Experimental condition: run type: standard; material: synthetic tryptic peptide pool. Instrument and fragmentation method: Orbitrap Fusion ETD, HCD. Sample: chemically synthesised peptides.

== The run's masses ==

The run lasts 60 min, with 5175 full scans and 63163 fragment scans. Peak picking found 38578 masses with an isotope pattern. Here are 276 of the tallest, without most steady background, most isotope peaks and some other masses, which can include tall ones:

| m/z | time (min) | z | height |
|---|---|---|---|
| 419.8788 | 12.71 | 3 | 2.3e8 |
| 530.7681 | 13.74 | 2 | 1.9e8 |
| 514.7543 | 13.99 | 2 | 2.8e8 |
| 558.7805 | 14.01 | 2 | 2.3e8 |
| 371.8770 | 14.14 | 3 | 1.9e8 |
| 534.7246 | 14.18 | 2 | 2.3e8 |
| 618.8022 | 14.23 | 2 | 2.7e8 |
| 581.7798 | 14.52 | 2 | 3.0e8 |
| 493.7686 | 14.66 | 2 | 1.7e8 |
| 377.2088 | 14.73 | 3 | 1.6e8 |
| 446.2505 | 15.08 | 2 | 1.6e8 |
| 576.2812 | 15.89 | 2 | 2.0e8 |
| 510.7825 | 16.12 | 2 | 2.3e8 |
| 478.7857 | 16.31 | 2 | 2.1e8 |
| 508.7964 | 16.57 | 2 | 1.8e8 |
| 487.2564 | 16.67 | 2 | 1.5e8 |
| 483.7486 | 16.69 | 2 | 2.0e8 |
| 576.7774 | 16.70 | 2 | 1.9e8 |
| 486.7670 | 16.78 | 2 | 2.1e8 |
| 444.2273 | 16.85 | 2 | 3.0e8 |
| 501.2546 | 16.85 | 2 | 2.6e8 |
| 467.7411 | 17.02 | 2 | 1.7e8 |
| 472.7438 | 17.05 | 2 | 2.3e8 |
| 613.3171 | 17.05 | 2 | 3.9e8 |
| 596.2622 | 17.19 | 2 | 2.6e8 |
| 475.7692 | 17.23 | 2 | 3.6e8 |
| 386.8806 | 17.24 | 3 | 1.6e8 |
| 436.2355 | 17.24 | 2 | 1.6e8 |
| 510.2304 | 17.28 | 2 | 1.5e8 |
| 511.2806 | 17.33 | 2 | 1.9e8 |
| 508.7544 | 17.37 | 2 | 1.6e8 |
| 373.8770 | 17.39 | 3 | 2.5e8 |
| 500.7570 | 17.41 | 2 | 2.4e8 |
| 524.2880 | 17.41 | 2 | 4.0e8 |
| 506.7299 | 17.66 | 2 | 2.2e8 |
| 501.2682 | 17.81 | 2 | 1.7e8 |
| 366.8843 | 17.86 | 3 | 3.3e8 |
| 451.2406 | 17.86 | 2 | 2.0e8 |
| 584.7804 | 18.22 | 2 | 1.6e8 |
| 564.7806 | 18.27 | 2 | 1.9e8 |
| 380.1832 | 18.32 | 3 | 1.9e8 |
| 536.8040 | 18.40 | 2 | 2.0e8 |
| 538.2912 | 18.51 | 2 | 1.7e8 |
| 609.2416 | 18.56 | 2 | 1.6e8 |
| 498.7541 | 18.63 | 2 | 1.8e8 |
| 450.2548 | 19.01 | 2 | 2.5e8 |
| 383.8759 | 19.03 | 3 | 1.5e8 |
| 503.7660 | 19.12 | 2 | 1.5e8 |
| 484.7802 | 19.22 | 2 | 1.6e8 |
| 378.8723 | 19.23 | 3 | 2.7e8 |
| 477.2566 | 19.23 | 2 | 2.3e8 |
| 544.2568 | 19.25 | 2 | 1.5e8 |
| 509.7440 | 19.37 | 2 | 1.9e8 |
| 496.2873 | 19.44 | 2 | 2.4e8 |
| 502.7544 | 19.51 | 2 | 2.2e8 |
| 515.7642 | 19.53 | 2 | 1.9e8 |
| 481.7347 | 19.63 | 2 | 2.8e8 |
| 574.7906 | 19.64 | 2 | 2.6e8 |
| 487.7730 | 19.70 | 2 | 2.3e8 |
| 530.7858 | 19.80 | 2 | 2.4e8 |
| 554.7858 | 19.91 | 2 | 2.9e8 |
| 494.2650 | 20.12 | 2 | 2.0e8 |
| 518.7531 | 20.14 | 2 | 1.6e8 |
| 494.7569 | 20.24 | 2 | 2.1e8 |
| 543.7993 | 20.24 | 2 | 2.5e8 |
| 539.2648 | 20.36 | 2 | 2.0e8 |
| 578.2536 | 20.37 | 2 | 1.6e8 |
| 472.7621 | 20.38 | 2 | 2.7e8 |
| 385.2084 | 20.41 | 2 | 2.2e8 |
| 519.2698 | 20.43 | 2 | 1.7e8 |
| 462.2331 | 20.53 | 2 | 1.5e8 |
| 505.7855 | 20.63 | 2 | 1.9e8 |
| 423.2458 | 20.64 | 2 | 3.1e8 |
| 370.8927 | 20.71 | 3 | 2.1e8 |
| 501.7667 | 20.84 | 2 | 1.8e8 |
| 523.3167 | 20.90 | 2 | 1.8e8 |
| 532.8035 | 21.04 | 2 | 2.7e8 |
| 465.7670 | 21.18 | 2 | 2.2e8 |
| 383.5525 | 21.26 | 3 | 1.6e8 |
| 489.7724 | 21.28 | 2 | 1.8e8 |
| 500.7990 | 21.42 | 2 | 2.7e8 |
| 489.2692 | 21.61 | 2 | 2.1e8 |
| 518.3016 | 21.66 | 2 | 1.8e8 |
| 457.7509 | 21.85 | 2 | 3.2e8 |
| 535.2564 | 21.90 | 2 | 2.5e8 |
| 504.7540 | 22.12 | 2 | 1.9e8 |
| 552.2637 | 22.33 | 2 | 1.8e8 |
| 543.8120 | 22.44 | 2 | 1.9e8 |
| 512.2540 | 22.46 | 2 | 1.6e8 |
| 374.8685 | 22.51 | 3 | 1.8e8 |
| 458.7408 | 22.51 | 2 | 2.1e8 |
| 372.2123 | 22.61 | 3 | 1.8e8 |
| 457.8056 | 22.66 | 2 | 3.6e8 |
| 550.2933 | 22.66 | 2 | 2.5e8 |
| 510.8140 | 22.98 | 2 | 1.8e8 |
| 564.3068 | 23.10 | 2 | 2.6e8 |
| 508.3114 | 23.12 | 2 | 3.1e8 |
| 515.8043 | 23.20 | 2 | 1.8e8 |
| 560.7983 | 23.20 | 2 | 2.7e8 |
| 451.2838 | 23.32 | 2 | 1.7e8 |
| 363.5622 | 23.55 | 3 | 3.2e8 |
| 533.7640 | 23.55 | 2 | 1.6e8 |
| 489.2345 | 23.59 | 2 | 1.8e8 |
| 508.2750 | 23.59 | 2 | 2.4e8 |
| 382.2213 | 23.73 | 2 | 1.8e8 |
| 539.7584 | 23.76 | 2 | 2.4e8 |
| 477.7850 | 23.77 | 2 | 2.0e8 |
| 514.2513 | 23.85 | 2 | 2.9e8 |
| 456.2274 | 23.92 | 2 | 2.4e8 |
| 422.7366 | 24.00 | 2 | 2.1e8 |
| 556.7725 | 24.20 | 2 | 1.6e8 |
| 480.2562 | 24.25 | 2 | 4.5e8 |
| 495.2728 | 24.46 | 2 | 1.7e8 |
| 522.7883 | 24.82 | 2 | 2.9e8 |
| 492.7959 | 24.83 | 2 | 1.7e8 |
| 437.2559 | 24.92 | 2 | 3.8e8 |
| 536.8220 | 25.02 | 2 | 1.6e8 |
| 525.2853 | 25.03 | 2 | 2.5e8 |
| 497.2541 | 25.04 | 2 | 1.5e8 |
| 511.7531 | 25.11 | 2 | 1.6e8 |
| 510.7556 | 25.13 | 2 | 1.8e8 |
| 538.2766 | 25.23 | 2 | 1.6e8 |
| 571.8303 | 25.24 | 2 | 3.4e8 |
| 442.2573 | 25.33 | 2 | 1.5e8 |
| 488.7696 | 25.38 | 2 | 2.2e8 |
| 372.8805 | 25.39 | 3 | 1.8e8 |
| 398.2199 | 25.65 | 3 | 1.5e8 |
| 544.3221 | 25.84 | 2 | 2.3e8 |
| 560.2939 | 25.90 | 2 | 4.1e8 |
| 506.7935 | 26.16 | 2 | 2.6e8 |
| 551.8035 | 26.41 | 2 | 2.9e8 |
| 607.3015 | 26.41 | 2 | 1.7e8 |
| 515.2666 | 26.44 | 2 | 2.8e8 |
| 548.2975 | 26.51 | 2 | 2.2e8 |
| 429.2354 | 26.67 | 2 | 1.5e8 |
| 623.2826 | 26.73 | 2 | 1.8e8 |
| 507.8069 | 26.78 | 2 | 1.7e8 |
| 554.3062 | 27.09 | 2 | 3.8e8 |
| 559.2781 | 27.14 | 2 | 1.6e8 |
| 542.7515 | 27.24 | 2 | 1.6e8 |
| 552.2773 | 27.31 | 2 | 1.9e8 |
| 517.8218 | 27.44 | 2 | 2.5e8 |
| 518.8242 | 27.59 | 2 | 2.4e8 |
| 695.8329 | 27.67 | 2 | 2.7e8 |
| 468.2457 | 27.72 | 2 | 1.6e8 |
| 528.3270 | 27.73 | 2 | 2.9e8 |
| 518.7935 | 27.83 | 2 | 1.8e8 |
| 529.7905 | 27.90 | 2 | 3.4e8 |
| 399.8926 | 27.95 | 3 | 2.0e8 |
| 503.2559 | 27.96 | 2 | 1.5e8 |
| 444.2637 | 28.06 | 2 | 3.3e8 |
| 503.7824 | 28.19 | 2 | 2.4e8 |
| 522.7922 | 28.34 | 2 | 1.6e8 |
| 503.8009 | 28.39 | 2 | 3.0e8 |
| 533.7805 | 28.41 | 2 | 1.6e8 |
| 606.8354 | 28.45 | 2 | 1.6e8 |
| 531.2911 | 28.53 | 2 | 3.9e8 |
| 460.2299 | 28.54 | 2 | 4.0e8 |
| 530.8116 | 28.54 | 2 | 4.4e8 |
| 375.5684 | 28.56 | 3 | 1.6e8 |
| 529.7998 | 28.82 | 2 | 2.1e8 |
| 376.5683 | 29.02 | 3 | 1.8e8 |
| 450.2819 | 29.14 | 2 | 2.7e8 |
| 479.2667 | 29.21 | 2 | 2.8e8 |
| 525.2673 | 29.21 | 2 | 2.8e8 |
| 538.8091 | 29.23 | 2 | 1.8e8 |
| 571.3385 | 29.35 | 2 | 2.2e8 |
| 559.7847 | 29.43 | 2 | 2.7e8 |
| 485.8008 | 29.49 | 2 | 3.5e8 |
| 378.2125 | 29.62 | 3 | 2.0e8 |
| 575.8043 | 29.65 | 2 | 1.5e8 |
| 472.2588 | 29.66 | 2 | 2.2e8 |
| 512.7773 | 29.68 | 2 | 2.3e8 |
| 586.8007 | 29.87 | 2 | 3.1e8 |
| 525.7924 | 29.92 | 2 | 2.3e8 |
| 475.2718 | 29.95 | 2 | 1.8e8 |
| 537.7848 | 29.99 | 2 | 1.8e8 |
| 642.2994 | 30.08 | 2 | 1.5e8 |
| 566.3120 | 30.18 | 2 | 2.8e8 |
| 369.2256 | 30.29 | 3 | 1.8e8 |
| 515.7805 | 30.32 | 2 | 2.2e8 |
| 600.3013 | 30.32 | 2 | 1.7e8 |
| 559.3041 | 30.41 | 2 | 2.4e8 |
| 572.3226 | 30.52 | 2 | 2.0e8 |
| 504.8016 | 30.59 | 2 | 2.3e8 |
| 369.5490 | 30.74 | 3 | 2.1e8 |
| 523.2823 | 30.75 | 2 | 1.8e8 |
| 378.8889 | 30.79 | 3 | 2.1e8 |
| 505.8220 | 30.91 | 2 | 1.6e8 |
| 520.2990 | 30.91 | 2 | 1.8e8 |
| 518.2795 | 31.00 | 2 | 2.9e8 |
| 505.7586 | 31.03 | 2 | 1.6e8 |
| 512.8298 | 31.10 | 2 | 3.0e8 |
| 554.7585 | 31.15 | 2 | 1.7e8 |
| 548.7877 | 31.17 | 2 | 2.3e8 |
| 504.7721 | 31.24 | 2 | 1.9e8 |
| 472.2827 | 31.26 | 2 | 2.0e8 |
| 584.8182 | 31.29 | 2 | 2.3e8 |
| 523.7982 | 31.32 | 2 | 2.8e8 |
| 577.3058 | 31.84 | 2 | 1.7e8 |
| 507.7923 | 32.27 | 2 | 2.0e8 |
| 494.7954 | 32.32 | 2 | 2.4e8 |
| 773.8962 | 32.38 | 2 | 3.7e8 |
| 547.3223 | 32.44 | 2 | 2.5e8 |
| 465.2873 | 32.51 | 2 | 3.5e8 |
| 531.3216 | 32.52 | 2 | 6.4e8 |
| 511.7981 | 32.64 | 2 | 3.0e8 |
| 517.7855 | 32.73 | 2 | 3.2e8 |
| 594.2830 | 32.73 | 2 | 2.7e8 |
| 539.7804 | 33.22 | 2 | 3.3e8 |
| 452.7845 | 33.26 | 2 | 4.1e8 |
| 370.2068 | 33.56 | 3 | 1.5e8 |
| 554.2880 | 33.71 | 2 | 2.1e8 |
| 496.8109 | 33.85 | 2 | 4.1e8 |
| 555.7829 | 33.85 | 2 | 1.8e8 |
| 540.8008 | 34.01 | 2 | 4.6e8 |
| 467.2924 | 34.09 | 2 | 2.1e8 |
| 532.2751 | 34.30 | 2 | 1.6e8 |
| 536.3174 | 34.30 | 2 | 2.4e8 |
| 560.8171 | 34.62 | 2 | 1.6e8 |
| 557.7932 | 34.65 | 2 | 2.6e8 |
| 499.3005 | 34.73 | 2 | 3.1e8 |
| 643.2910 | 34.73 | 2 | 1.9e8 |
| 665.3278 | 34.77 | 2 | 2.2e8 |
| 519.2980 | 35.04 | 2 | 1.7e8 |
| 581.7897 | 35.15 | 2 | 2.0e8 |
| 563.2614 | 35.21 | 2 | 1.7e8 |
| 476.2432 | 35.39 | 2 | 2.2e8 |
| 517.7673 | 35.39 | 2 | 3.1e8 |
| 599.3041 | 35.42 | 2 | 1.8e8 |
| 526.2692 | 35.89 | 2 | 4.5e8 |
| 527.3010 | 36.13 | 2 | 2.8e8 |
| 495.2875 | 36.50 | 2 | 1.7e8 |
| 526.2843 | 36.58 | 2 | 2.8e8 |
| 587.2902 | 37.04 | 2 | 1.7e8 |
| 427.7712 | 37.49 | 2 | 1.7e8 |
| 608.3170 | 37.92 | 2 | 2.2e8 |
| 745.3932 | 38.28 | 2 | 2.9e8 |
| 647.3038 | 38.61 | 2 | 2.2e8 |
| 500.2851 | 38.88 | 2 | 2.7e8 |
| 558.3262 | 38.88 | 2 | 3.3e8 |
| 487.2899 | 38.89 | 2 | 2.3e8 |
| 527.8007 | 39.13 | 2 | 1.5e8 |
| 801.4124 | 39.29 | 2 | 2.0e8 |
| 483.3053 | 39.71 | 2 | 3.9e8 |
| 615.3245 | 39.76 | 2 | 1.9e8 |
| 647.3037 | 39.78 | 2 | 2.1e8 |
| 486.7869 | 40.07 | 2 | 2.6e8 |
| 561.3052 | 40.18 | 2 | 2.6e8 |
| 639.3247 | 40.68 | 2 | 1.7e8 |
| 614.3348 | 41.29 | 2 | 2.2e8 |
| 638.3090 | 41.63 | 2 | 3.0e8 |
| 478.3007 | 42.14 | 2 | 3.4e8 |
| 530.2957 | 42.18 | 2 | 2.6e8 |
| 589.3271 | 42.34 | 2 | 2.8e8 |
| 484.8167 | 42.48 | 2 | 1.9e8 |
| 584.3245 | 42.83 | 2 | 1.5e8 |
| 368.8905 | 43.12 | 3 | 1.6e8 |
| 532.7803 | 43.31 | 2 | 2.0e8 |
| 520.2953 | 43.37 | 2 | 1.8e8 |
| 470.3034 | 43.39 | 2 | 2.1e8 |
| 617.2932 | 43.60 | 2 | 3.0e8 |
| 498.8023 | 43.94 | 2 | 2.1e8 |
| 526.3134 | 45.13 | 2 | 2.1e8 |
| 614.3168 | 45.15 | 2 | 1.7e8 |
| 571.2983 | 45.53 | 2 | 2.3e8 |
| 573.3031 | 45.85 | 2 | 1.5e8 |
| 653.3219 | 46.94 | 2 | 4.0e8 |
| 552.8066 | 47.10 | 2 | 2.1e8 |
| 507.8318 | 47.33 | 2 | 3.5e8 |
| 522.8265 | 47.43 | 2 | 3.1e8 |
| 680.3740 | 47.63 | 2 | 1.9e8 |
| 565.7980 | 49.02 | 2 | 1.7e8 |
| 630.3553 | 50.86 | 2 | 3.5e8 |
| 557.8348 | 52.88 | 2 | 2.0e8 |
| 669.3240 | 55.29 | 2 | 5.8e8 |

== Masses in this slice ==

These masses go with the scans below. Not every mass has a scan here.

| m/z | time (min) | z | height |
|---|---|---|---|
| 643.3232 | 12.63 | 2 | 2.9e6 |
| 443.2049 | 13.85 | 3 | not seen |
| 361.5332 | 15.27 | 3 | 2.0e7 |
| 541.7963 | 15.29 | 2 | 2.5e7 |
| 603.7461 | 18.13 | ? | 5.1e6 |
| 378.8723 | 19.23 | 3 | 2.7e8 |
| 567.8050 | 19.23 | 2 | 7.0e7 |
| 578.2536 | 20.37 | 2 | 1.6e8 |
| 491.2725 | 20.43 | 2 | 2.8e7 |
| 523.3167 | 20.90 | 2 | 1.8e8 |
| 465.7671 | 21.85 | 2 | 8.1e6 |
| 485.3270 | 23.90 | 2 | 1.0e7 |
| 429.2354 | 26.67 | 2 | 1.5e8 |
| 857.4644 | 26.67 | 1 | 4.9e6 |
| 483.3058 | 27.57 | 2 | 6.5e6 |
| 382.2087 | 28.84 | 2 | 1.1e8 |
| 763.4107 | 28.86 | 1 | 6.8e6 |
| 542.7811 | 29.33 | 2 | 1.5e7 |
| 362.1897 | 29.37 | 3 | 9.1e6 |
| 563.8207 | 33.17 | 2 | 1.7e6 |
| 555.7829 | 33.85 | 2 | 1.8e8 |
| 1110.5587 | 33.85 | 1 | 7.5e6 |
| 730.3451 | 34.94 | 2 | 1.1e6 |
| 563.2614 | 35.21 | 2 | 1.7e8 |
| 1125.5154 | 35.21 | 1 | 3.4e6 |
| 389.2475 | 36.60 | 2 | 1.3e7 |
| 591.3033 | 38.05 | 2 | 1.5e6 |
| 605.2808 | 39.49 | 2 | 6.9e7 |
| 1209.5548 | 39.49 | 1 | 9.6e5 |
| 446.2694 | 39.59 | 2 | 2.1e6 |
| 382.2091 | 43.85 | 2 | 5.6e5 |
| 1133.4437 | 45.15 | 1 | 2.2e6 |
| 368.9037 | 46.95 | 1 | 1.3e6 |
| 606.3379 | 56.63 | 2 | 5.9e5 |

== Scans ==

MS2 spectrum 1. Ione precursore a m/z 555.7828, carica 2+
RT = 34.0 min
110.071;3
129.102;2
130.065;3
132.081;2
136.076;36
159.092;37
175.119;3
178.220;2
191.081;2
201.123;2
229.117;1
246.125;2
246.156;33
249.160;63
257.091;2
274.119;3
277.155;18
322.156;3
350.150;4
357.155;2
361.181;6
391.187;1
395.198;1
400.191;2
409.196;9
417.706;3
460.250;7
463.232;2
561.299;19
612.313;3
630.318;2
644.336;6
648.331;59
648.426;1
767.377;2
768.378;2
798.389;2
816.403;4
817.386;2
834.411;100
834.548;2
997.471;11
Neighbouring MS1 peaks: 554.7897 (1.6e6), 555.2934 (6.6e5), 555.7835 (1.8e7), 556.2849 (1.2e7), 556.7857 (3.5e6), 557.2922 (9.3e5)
Identified fragments: y1 at 175.12, y2 at 246.16, y3 at 361.18, y4 at 460.25, y5 at 561.30, y6 at 648.33, y7 at 834.41, y7(2+) at 417.71, y8 at 997.47, b2 at 277.16, b3 at 463.23, y6-H2O at 630.32, y7-H2O at 816.40, y7-NH3 at 817.39, y7-NH3(2+) at 409.20, a2 at 249.16, internal TV at 201.12, internal WS-CO at 246.13, internal WS at 274.12, internal YW-CO at 322.16, internal YW at 350.15, immonium Y at 136.08, immonium W at 159.09
Ranked matches: {"LYWSTVDAR": "99%"}

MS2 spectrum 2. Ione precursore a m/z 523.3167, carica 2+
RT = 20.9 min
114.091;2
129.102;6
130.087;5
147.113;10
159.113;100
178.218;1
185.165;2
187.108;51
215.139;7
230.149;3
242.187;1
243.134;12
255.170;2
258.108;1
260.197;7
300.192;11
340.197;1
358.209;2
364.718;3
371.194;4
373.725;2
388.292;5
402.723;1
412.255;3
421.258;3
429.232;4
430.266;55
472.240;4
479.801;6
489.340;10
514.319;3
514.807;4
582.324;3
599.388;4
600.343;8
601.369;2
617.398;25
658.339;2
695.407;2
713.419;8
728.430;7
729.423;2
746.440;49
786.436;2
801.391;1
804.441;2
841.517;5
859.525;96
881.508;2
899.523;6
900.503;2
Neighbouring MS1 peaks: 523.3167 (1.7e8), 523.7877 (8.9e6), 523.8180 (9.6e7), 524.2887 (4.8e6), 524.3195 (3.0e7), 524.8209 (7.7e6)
Identified fragments: y1 at 147.11, y2 at 260.20, y3 at 388.29, y4 at 489.34, y5 at 617.40, y6 at 746.44, y6(2+) at 373.73, y7 at 859.53, y7(2+) at 430.27, y8(2+) at 479.80, b2 at 187.11, b3 at 300.19, b4 at 429.23, b6 at 658.34, b7 at 786.44, b8 at 899.52, y1-H2O at 129.10, y1-NH3 at 130.09, y2-H2O at 242.19, y5-H2O at 599.39, y6-H2O at 728.43, y6-H2O(2+) at 364.72, y7-H2O at 841.52, y7-H2O(2+) at 421.26, b8-H2O at 881.51, a2 at 159.11, precursor-NH3(2+) at 514.81, internal LE-CO at 215.14, internal TK at 230.15, internal LE at 243.13, internal EQ at 258.11, internal QTK-H2O at 340.20, internal QTK at 358.21, internal LEQ at 371.19, internal LEQT at 472.24, y6-H2O+i at 729.42
Ranked matches: {"SVLEQTKLK": "99%"}

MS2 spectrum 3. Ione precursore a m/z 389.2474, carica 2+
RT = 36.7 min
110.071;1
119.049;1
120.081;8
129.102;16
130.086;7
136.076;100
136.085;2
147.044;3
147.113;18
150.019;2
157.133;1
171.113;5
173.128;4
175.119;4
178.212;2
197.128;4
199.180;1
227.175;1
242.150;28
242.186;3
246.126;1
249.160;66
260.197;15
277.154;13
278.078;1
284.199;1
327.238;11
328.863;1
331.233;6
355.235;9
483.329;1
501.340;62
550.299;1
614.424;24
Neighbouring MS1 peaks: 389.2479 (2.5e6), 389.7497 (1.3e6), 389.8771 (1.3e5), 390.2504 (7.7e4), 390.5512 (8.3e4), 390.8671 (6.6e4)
Identified fragments: nothing assigned
Ranked matches: no reliable match

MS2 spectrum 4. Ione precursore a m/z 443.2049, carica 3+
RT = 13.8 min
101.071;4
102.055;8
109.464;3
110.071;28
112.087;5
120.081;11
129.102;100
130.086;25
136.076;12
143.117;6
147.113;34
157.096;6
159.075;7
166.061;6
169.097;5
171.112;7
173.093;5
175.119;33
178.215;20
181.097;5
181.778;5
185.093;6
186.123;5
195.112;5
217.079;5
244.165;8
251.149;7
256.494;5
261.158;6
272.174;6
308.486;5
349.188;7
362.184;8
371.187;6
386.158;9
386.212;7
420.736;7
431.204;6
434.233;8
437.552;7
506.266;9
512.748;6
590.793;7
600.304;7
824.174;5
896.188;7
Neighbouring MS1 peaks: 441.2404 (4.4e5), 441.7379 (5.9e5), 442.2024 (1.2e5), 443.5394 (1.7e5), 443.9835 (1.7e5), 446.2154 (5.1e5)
Identified fragments: nothing assigned
Ranked matches: unknown

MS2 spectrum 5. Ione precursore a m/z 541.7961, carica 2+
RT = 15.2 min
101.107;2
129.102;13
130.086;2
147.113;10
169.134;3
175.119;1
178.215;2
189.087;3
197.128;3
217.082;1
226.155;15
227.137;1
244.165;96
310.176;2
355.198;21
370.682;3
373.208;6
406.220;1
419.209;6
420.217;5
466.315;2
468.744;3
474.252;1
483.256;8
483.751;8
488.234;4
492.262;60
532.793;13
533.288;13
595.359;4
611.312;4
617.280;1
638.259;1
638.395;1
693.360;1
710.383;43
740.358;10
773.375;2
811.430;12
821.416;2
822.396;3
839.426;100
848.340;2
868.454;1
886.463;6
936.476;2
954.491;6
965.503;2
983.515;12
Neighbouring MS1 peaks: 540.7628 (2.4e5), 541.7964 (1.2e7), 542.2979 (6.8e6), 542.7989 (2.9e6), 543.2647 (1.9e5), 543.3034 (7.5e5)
Identified fragments: y1 at 147.11, y2 at 244.17, y3 at 373.21, y4 at 488.23, y5 at 617.28, y6 at 773.38, y7 at 886.46, y8 at 983.52, y8(2+) at 492.26, b2 at 197.13, b4 at 466.32, b5 at 595.36, b6 at 710.38, b7 at 839.43, b7(2+) at 420.22, b8 at 936.48, b8(2+) at 468.74, y1-H2O at 129.10, y1-NH3 at 130.09, y2-H2O at 226.16, y2-NH3 at 227.14, y3-H2O at 355.20, y7-H2O at 868.45, y8-H2O at 965.50, y8-H2O(2+) at 483.26, y8-NH3(2+) at 483.75, b6-NH3 at 693.36, b7-H2O at 821.42, b7-NH3 at 822.40, a2 at 169.13, a7 at 811.43, precursor-H2O(2+) at 532.79, precursor-NH3(2+) at 533.29, internal PLRED at 611.31, internal PLREDE at 740.36, immonium K at 101.11
Ranked matches: {"VPLREDEPK": "99%"}

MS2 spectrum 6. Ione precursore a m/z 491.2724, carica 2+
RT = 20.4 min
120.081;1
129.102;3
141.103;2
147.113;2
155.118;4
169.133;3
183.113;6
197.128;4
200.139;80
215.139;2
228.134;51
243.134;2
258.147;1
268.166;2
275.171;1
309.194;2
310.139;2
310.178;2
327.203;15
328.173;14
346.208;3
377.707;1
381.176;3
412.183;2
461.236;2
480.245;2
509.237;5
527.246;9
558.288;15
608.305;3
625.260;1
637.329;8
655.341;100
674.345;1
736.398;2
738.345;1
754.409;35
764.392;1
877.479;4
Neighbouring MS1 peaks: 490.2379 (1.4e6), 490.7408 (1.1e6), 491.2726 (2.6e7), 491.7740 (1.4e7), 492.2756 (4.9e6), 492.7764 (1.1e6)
Identified fragments: y1 at 147.11, y2 at 275.17, y3 at 346.21, y4 at 461.24, y5 at 558.29, y6 at 655.34, y6(2+) at 328.17, y7 at 754.41, y7(2+) at 377.71, b2 at 228.13, b3 at 327.20, y1-H2O at 129.10, y2-NH3 at 258.15, y6-H2O at 637.33, y7-H2O at 736.40, b3-H2O at 309.19, b3-NH3 at 310.18, a2 at 200.14, internal VP-CO at 169.13, internal VP at 197.13, internal PPD at 310.14, internal PPDA at 381.18, internal PDAQ at 412.18, internal PPDAQ at 509.24
Ranked matches: {"NIVPPDAQK": "99%"}

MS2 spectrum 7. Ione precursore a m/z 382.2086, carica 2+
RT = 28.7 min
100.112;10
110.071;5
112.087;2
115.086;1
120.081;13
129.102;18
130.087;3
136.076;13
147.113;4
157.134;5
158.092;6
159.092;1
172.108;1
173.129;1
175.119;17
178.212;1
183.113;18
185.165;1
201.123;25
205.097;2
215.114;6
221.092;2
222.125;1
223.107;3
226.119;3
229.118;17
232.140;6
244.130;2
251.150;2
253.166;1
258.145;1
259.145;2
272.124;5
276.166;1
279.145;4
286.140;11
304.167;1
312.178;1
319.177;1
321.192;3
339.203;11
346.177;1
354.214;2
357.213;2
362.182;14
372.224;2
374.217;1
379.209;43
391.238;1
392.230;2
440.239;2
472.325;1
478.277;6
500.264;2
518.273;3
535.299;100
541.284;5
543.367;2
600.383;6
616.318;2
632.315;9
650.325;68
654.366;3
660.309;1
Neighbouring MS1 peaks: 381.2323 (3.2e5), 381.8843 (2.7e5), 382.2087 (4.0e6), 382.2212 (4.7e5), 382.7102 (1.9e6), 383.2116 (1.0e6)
Identified fragments: y1 at 175.12, y2 at 232.14, y3 at 379.21, y4 at 478.28, y5 at 535.30, y6 at 650.33, b2 at 229.12, b3 at 286.14, y1-NH3 at 158.09, y2-NH3 at 215.11, y3-NH3 at 362.18, y5-NH3 at 518.27, y6-H2O at 632.32, a2 at 201.12, a3 at 258.15, internal FG at 205.10, internal DGV at 272.12, internal GVF at 304.17, immonium R-NH3 at 112.09, immonium F at 120.08
Ranked matches: {"LDGVFGR": "95%"}

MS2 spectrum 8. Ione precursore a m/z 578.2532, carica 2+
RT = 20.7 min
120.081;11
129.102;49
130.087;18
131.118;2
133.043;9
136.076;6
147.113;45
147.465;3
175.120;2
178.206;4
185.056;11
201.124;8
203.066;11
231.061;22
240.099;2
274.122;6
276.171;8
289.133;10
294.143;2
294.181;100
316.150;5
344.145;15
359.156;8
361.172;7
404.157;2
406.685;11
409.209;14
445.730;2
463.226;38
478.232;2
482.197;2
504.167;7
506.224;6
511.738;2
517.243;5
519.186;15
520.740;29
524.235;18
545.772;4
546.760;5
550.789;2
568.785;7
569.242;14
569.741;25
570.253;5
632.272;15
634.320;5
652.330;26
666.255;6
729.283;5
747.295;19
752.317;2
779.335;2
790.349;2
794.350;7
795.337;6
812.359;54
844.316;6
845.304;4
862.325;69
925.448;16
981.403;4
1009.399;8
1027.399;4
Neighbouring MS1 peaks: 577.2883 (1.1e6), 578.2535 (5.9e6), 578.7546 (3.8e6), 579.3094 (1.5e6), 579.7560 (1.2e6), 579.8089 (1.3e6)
Identified fragments: y1 at 147.11, y2 at 294.18, y3 at 409.21, y4 at 524.24, y5 at 652.33, y6 at 812.36, y6(2+) at 406.69, y7 at 925.45, y7(2+) at 463.23, y8(2+) at 520.74, b2 at 231.06, b3 at 344.15, b5 at 632.27, b6 at 747.30, b7 at 862.33, b8 at 1009.40, y1-H2O at 129.10, y1-NH3 at 130.09, y2-H2O at 276.17, y4-H2O at 506.22, y5-H2O at 634.32, y6-H2O at 794.35, y6-NH3 at 795.34, y8-H2O(2+) at 511.74, b6-H2O at 729.28, b7-H2O at 844.32, b7-NH3 at 845.30, a2 at 203.07, a3 at 316.15, a8 at 981.40, precursor-NH3(2+) at 569.74, internal LC[+57.0215] at 274.12, internal C[+57.0215]K at 289.13, internal KDD at 359.16, internal C[+57.0215]KD at 404.16, internal DLC[+57.0215]K at 517.24, internal C[+57.0215]KDD at 519.19, immonium F at 120.08, immonium C(cam) at 133.04
Ranked matches: {"DDLC[+57.0215]KDDFK": "99%"}

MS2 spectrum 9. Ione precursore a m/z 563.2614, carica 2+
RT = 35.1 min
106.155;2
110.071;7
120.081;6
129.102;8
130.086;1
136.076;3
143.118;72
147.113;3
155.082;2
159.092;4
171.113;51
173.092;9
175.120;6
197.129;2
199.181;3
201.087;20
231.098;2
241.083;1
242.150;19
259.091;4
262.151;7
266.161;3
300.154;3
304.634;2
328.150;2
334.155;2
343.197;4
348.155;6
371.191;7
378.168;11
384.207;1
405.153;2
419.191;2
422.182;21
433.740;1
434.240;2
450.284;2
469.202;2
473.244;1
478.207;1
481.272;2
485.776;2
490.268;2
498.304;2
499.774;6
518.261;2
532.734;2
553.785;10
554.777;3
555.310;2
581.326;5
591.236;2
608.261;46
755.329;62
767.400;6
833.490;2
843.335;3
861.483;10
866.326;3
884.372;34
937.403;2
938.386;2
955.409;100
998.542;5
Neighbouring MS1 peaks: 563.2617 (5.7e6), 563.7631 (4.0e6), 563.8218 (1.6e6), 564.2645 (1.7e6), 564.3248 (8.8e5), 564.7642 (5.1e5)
Identified fragments: y1 at 175.12, y2 at 262.15, y3 at 422.18, y4 at 608.26, y4(2+) at 304.63, y5 at 755.33, y5(2+) at 378.17, y6 at 884.37, y7 at 955.41, y7(2+) at 478.21, b2 at 171.11, b3 at 242.15, b4 at 371.19, b5 at 518.26, y3-NH3 at 405.15, y4-NH3 at 591.24, y7-H2O at 937.40, y7-NH3 at 938.39, y7-H2O(2+) at 469.20, a2 at 143.12, a4 at 343.20, a5 at 490.27, internal AE-CO at 173.09, internal AE at 201.09, internal VAE at 300.15, internal FW at 334.16, internal AEF at 348.16, immonium F at 120.08, immonium W at 159.09
Ranked matches: {"AVAEFWC[+57.0215]SR": "99%"}

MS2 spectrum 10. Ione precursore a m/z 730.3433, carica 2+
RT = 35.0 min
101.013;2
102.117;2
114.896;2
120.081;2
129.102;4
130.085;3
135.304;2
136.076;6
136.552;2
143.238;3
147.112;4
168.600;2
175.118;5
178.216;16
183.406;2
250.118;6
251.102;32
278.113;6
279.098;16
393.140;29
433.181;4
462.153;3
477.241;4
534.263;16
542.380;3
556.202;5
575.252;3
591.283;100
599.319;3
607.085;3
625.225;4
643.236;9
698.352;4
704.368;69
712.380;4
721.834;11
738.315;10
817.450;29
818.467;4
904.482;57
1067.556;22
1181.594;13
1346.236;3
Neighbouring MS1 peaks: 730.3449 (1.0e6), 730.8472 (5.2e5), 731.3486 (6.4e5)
Identified fragments: y1 at 175.12, y5 at 477.24, y6 at 534.26, y7 at 591.28, y8 at 704.37, y9 at 817.45, y10 at 904.48, y11 at 1067.56, y12 at 1181.59, b2 at 279.10, b3 at 393.14, b4 at 556.20, b5 at 643.24, b5-H2O at 625.23, b6-H2O at 738.32, a2 at 251.10, precursor-NH3(2+) at 721.83, internal YN-CO at 250.12, internal YN at 278.11, immonium Y at 136.08, y9+i at 818.47
Ranked matches: {"DYNYSLLGGGASSR": "99%"}

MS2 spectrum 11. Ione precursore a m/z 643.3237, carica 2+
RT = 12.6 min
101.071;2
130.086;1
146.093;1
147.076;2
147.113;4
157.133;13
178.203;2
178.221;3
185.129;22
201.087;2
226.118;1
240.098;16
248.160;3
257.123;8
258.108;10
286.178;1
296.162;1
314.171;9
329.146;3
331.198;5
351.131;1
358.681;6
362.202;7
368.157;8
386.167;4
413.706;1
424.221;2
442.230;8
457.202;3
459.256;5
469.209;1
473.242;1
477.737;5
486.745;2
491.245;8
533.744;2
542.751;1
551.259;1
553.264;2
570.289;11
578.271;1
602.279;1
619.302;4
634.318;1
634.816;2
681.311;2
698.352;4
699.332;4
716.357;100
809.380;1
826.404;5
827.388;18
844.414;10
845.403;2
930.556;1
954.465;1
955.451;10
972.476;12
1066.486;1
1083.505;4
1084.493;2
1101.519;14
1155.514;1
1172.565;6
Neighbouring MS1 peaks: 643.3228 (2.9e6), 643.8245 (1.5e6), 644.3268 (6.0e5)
Identified fragments: y1 at 147.11, y2 at 248.16, y3 at 362.20, y4 at 491.25, y5 at 619.30, y6 at 716.36, y6(2+) at 358.68, y7 at 844.41, y8 at 972.48, y8(2+) at 486.75, y9 at 1101.52, y9(2+) at 551.26, y10 at 1172.57, b2 at 185.13, b3 at 314.17, b4 at 442.23, b5 at 570.29, y1-NH3 at 130.09, y4-H2O at 473.24, y5-NH3 at 602.28, y6-H2O at 698.35, y6-NH3 at 699.33, y7-H2O at 826.40, y7-NH3 at 827.39, y7-H2O(2+) at 413.71, y8-H2O at 954.47, y8-NH3 at 955.45, y8-H2O(2+) at 477.74, y9-H2O at 1083.51, y9-NH3 at 1084.49, y9-NH3(2+) at 542.75, y10-NH3 at 1155.51, y10-NH3(2+) at 578.27, b3-H2O at 296.16, b4-H2O at 424.22, b5-NH3 at 553.26, a2 at 157.13, a3 at 286.18, precursor-H2O(2+) at 634.32, precursor-NH3(2+) at 634.82, internal AE at 201.09, internal QP at 226.12, internal EQ-H2O at 240.10, internal QQ at 257.12, internal EQ at 258.11, internal AEQ at 329.15, internal EQQ-H2O at 368.16, internal EQQ at 386.17, internal AEQQ at 457.20, internal PQEN at 469.21, immonium Q at 101.07, y7+i at 845.40
Ranked matches: {"LAEQQPQENTK": "99%"}

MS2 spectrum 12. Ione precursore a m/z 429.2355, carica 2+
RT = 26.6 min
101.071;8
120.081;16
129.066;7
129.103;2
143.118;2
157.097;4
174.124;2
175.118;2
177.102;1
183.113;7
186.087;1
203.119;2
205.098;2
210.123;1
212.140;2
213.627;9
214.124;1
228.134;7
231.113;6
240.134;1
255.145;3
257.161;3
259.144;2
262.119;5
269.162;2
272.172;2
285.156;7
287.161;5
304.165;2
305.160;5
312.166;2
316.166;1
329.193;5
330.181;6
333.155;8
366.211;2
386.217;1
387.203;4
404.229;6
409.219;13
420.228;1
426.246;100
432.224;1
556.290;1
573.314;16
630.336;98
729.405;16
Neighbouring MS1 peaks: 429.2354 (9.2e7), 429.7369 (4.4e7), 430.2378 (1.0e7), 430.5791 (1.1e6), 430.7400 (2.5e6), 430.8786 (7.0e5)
Identified fragments: y1 at 175.12, y2 at 272.17, y3 at 329.19, y4 at 426.25, y4(2+) at 213.63, y5 at 573.31, y5(2+) at 287.16, y6 at 630.34, y7 at 729.41, b2 at 129.07, b3 at 228.13, b4 at 285.16, b5 at 432.22, y2-NH3 at 255.15, y3-NH3 at 312.17, y4-NH3 at 409.22, y5-NH3 at 556.29, b3-H2O at 210.12, a2 at 101.07, a4 at 257.16, a5 at 404.23, precursor-H2O(2+) at 420.23, internal VG-CO at 129.10, internal VG at 157.10, internal GF-CO at 177.10, internal GF at 205.10, internal VGF at 304.17, immonium F at 120.08
Ranked matches: {"GAVGFPGPR": "99%"}

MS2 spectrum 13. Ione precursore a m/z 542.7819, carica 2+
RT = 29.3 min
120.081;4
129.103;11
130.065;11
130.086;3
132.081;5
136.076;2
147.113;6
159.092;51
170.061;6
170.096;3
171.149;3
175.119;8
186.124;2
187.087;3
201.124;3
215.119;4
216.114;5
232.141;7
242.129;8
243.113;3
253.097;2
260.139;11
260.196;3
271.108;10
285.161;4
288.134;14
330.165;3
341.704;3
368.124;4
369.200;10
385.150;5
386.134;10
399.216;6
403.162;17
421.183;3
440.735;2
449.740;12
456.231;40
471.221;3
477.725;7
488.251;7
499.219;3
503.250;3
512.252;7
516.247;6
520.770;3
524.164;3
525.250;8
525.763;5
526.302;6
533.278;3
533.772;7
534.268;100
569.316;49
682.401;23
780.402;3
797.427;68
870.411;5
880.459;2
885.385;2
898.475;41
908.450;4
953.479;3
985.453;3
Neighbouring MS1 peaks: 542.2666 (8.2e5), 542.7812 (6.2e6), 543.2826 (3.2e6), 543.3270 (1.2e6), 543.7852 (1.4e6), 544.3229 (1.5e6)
Identified fragments: y1 at 175.12, y2 at 232.14, y3 at 369.20, y4 at 456.23, y5 at 569.32, y5(2+) at 285.16, y6 at 682.40, y6(2+) at 341.70, y7 at 797.43, y7(2+) at 399.22, y8 at 898.48, y8(2+) at 449.74, b2 at 288.13, b3 at 403.16, b4 at 516.25, y7-NH3 at 780.40, y8-H2O at 880.46, y8-H2O(2+) at 440.74, b3-H2O at 385.15, a2 at 260.14, a4 at 488.25, precursor-H2O(2+) at 533.77, precursor-NH3(2+) at 534.27, internal LS at 201.12, internal TDI at 330.17, immonium W at 159.09
Ranked matches: {"WTDILSHGR": "99%"}

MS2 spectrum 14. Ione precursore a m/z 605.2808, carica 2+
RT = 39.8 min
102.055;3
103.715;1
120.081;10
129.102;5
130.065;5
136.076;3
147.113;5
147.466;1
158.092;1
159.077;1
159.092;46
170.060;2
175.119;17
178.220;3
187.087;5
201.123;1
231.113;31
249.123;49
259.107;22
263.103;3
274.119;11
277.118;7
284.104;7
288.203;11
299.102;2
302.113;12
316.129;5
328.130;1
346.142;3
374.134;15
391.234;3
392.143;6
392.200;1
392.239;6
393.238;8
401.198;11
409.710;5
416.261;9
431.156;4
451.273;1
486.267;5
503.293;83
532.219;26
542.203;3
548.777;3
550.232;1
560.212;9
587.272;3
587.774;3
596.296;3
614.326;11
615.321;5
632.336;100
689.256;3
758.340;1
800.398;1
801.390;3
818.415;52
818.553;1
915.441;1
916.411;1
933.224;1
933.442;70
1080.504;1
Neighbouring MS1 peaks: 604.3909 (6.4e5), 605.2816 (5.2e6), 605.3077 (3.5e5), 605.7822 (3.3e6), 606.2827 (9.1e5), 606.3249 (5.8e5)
Identified fragments: y1 at 175.12, y2 at 288.20, y3 at 416.26, y4 at 503.29, y5 at 632.34, y6 at 818.42, y6(2+) at 409.71, y7 at 933.44, y8 at 1080.50, b2 at 277.12, b3 at 392.14, y1-NH3 at 158.09, y4-NH3 at 486.27, y5-H2O at 614.33, y6-H2O at 800.40, y6-NH3 at 801.39, y6-NH3(2+) at 401.20, y7-NH3 at 916.41, b2-H2O at 259.11, b3-H2O at 374.13, b4-H2O at 560.21, b5-H2O at 689.26, a1 at 102.06, a2 at 249.12, internal FD at 263.10, internal DW-CO at 274.12, internal DW at 302.11, internal WE at 316.13, internal DWE at 431.16, immonium F at 120.08, immonium W at 159.09, y5-H2O+i at 615.32
Ranked matches: {"EFDWESQLR": "99%"}

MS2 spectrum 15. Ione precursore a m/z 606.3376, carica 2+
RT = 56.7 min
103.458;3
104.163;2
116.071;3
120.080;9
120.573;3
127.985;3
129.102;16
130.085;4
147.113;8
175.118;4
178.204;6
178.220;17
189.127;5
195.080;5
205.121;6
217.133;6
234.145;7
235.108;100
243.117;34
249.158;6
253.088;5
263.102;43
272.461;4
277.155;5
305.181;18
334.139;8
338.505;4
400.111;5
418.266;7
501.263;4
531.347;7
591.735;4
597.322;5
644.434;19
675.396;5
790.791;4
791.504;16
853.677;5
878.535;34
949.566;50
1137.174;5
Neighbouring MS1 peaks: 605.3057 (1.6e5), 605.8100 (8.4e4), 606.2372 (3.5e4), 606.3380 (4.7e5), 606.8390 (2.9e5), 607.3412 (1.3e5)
Identified fragments: y1 at 147.11, y2 at 234.15, y3 at 305.18, y4 at 418.27, y5 at 531.35, y6 at 644.43, y7 at 791.50, y8 at 878.54, y9 at 949.57, b2 at 263.10, b3 at 334.14, y1-H2O at 129.10, y1-NH3 at 130.09, a2 at 235.11, immonium F at 120.08
Ranked matches: {"DFASFLLIASK": "99%"}

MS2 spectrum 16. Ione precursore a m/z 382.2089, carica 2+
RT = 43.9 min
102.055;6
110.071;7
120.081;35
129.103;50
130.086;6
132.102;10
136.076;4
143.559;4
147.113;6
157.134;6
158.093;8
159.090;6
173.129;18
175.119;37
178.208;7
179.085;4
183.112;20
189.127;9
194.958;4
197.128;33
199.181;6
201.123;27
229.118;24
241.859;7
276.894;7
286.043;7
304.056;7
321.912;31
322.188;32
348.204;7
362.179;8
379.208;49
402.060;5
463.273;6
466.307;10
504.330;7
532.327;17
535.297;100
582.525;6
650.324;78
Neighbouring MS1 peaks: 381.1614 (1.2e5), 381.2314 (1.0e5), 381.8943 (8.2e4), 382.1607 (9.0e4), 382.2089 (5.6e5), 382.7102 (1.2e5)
Same precursor as scan 7, but 15 min later. The peaks in common include that scan's b2, y1, y3, y5 and y6.
Identified fragments: y1 at 175.12, y3 at 379.21, y5 at 535.30, y6 at 650.32, b2 at 229.12, y1-NH3 at 158.09, y3-NH3 at 362.18, a2 at 201.12, immonium F at 120.08
Ranked matches: {"LDGVFGR": "75%", "something else": "25%"}

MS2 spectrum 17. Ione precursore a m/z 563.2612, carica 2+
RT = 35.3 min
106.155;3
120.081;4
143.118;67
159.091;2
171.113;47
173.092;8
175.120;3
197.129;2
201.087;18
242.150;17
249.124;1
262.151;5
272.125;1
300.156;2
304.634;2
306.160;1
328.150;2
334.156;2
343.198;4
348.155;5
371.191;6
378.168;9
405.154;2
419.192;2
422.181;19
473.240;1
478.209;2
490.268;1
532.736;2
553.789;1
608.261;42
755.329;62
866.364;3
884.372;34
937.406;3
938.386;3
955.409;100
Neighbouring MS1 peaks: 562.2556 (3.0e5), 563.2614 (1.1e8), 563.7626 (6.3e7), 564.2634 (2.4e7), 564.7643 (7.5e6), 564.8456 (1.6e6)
The same precursor as scan 9 and at about the same time. The peaks in common include scan 9's y3, y4, y4(2+), y5, y5(2+), y6, y7 and y7(2+).
Identified fragments: y1 at 175.12, y2 at 262.15, y3 at 422.18, y4 at 608.26, y4(2+) at 304.63, y5 at 755.33, y5(2+) at 378.17, y6 at 884.37, y7 at 955.41, y7(2+) at 478.21, b2 at 171.11, b3 at 242.15, b4 at 371.19, y3-NH3 at 405.15, y6-H2O at 866.36, y7-H2O at 937.41, y7-NH3 at 938.39, a2 at 143.12, a4 at 343.20, internal AE-CO at 173.09, internal AE at 201.09, internal VAE at 300.16, internal FW-CO at 306.16, internal FW at 334.16, internal AEF at 348.16, immonium F at 120.08, immonium W at 159.09
Ranked matches: {"AVAEFWC[+57.0215]SR": "99%"}

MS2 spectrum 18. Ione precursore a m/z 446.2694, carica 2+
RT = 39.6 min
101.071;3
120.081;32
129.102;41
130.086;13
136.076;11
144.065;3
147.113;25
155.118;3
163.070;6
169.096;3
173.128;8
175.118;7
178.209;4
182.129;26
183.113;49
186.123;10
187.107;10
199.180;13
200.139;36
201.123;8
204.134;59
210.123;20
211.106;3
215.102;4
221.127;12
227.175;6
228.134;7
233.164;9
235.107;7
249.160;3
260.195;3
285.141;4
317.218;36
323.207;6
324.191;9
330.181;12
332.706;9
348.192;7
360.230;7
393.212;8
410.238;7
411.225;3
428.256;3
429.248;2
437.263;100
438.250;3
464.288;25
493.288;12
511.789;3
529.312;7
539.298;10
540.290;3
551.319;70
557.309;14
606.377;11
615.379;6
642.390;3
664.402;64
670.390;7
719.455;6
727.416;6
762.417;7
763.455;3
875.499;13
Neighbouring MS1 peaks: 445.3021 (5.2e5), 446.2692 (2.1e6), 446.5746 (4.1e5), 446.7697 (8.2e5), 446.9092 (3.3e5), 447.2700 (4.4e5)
Identified fragments: y1 at 147.11, y2 at 204.13, y3 at 317.22, y4 at 464.29, y5 at 551.32, y6 at 664.40, y6(2+) at 332.71, b2 at 228.13, b4 at 428.26, y1-H2O at 129.10, y1-NH3 at 130.09, y2-H2O at 186.12, y2-NH3 at 187.11, b2-H2O at 210.12, b2-NH3 at 211.11, b3-H2O at 323.21, b3-NH3 at 324.19, b4-H2O at 410.24, b4-NH3 at 411.23, b5-H2O at 557.31, b6-H2O at 670.39, b7-H2O at 727.42, a1 at 101.07, a2 at 200.14, precursor-H2O(2+) at 437.26, internal LS-CO at 173.13, internal LS-H2O at 183.11, internal LS at 201.12, internal SF at 235.11, internal LSF-H2O at 330.18, internal LSF at 348.19, immonium F at 120.08
Ranked matches: {"QVLSFLGK": "99%"}

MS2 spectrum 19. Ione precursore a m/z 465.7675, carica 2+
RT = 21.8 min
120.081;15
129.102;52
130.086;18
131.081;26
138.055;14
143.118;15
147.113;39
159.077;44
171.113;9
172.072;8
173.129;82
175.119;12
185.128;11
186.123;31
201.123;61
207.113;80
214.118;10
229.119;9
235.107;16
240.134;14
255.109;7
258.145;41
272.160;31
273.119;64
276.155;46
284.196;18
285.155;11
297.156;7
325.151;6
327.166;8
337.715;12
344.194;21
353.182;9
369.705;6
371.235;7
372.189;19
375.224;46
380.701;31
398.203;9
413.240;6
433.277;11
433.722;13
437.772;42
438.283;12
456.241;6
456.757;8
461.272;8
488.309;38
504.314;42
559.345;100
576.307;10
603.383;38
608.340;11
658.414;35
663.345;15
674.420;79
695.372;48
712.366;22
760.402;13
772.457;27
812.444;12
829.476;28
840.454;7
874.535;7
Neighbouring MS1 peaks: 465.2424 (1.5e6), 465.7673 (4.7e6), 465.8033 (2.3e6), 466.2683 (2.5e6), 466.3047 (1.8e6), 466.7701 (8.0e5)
Identified fragments: y1 at 147.11, y2 at 276.16, y3 at 375.22, y4 at 488.31, y5 at 559.35, y6 at 658.41, y7 at 772.46, y8 at 829.48, b2 at 159.08, b3 at 273.12, b4 at 372.19, y1-H2O at 129.10, y1-NH3 at 130.09, y2-H2O at 258.15, b3-H2O at 255.11, a2 at 131.08, a4 at 344.19, precursor-H2O(2+) at 456.76, internal VAL at 284.20, internal NVA at 285.16, internal ALVE at 413.24
Ranked matches: {"TGNVALVEK": "99%"}

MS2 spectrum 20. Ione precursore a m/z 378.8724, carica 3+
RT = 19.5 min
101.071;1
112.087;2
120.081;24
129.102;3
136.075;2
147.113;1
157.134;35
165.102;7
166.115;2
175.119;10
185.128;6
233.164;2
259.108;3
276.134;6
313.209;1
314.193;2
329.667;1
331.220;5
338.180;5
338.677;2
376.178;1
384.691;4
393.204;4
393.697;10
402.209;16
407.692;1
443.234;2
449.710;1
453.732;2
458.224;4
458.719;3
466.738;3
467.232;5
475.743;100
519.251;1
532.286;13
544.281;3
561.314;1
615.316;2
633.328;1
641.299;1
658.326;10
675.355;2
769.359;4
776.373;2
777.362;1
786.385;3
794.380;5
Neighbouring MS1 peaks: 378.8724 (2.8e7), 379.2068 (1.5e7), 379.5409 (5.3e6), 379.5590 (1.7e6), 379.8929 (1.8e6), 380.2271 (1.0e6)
Identified fragments: y1 at 175.12, y2 at 331.22, y2(2+) at 166.12, y4 at 561.31, y5(2+) at 338.18, y6(2+) at 402.21, y7(2+) at 475.74, y8(2+) at 532.29, b2 at 185.13, y2-H2O at 313.21, y4-NH3 at 544.28, y5-NH3(2+) at 329.67, y6-H2O(2+) at 393.20, y6-NH3(2+) at 393.70, y7-H2O(2+) at 466.74, y7-NH3(2+) at 467.23, b4-NH3 at 443.23, b7-H2O at 786.39, a2 at 157.13, internal FQ at 276.13, immonium Q at 101.07, immonium R-NH3 at 112.09, immonium F at 120.08, y5(2+)+i at 338.68
Ranked matches: {"ALFQNTERR": "99%"}

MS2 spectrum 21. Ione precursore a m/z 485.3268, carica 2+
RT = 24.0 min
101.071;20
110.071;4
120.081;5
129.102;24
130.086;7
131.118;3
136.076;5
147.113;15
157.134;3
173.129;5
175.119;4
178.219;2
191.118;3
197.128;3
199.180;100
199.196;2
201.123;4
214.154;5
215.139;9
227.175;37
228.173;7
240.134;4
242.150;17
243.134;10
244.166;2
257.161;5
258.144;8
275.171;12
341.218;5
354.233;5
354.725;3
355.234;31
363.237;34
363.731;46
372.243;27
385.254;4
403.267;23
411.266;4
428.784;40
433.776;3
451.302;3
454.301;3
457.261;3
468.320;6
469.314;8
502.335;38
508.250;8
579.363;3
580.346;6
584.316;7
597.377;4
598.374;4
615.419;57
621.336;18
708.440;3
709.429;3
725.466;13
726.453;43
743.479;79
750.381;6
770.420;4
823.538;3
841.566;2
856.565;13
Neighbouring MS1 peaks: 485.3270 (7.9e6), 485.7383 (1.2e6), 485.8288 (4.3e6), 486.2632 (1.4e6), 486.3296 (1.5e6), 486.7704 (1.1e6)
Identified fragments: y1 at 147.11, y2 at 275.17, y3 at 403.27, y4 at 502.34, y5 at 615.42, y6 at 743.48, y6(2+) at 372.24, y7 at 856.57, y7(2+) at 428.78, b2 at 227.18, b3 at 355.23, b4 at 468.32, b7 at 823.54, y1-H2O at 129.10, y1-NH3 at 130.09, y2-H2O at 257.16, y2-NH3 at 258.14, y3-H2O at 385.25, y6-NH3 at 726.45, y6-NH3(2+) at 363.73, a2 at 199.18, internal LQ-CO at 214.15, internal VK at 228.17, internal LQ at 242.15, internal QIV at 341.22, internal LQIV at 454.30, internal QIVK at 469.31, immonium Q at 101.07
Ranked matches: {"LLQIVKQK": "99%"}

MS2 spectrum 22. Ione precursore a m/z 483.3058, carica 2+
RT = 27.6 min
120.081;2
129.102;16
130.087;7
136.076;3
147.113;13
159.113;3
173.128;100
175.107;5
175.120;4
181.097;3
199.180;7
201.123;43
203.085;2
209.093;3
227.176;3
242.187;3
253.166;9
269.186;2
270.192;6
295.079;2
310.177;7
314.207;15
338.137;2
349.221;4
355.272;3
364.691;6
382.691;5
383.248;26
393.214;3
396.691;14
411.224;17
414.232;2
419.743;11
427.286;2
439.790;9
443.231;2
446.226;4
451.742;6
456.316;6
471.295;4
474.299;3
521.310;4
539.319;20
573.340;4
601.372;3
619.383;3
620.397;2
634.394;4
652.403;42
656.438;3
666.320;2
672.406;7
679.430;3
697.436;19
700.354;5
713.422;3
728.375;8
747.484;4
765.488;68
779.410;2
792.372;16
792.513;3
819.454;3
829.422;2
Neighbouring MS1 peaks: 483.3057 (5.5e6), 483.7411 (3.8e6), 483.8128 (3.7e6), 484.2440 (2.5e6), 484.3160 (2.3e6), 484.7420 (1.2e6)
Identified fragments: y1 at 147.11, y2 at 310.18, y3 at 411.22, y4 at 539.32, y5 at 652.40, y6 at 765.49, y6(2+) at 383.25, y7(2+) at 439.79, b2 at 201.12, b3 at 314.21, b6 at 656.44, y1-H2O at 129.10, y1-NH3 at 130.09, y3-H2O at 393.21, y4-H2O at 521.31, y5-H2O at 634.39, y6-H2O at 747.48, a2 at 173.13, precursor-H2O(2+) at 474.30, internal LL-CO at 199.18, internal LL at 227.18, internal LK at 242.19, internal LLK at 355.27, internal LLKT at 456.32, immonium Y at 136.08
Ranked matches: {"SLLLKTYK": "99%"}

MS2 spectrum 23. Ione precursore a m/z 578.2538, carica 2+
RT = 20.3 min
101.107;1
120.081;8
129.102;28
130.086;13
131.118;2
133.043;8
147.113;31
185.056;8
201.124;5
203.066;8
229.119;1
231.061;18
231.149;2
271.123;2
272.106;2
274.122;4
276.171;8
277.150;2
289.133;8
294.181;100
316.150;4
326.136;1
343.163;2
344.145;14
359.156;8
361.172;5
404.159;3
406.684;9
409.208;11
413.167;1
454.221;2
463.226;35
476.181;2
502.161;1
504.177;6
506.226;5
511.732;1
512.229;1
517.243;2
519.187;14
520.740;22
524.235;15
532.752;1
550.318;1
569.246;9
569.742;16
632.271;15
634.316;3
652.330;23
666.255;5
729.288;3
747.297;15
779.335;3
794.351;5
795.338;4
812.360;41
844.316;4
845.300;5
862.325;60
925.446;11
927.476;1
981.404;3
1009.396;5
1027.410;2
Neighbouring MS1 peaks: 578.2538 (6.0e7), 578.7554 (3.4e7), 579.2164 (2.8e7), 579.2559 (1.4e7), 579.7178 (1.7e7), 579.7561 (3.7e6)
Same precursor as scan 8 and at about the same time. Shared peaks include that scan's y3, y4, y5, y6, y6(2+), y7, y7(2+) and y8(2+).
Identified fragments: y1 at 147.11, y2 at 294.18, y3 at 409.21, y4 at 524.24, y5 at 652.33, y6 at 812.36, y6(2+) at 406.68, y7 at 925.45, y7(2+) at 463.23, y8(2+) at 520.74, b2 at 231.06, b3 at 344.15, b4 at 504.18, b5 at 632.27, b6 at 747.30, b7 at 862.33, b8 at 1009.40, y1-H2O at 129.10, y1-NH3 at 130.09, y2-H2O at 276.17, y4-H2O at 506.23, y5-H2O at 634.32, y6-H2O at 794.35, y6-NH3 at 795.34, y7-H2O(2+) at 454.22, y8-H2O(2+) at 511.73, y8-NH3(2+) at 512.23, b3-H2O at 326.14, b6-H2O at 729.29, b7-H2O at 844.32, b7-NH3 at 845.30, a2 at 203.07, a3 at 316.15, a4 at 476.18, a8 at 981.40, precursor-H2O(2+) at 569.25, precursor-NH3(2+) at 569.74, internal DL-CO at 201.12, internal DL at 229.12, internal LC[+57.0215] at 274.12, internal C[+57.0215]K at 289.13, internal KDD at 359.16, internal C[+57.0215]KD at 404.16, internal DLC[+57.0215]K at 517.24, internal C[+57.0215]KDD at 519.19, immonium K at 101.11, immonium F at 120.08, immonium C(cam) at 133.04
Ranked matches: {"DDLC[+57.0215]KDDFK": "99%"}

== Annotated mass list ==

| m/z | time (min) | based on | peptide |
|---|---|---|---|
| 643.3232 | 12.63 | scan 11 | LAEQQPQENTK |
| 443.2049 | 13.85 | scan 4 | no label |
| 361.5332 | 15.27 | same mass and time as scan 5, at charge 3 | VPLREDEPK |
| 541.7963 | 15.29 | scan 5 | VPLREDEPK |
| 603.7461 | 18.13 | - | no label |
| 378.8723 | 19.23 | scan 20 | ALFQNTERR |
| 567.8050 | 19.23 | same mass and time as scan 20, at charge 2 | ALFQNTERR |
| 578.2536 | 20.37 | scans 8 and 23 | DDLC[+57.0215]KDDFK |
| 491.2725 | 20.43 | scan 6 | NIVPPDAQK |
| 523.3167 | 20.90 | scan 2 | SVLEQTKLK |
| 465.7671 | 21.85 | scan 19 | TGNVALVEK |
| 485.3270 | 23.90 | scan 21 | LLQIVKQK |
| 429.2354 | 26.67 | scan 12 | GAVGFPGPR |
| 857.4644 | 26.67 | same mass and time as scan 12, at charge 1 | GAVGFPGPR |
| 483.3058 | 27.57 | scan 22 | SLLLKTYK |
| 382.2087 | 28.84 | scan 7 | LDGVFGR |
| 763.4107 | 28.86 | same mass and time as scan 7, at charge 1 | LDGVFGR |
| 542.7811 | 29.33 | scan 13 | WTDILSHGR |
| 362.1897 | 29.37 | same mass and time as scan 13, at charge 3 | WTDILSHGR |
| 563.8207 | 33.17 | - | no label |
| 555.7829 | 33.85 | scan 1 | LYWSTVDAR |
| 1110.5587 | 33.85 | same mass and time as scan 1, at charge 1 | LYWSTVDAR |
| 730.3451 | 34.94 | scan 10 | DYNYSLLGGGASSR |
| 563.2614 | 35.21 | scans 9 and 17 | AVAEFWC[+57.0215]SR |
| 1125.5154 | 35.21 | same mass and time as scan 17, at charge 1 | AVAEFWC[+57.0215]SR |
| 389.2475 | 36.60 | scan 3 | no label |
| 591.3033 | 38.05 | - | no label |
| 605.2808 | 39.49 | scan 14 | EFDWESQLR |
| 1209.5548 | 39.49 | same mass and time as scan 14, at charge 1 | EFDWESQLR |
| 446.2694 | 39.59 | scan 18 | QVLSFLGK |
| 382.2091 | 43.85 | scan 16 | LDGVFGR (uncertain) |
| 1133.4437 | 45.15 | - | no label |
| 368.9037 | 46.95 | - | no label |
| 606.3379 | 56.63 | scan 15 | DFASFLLIASK |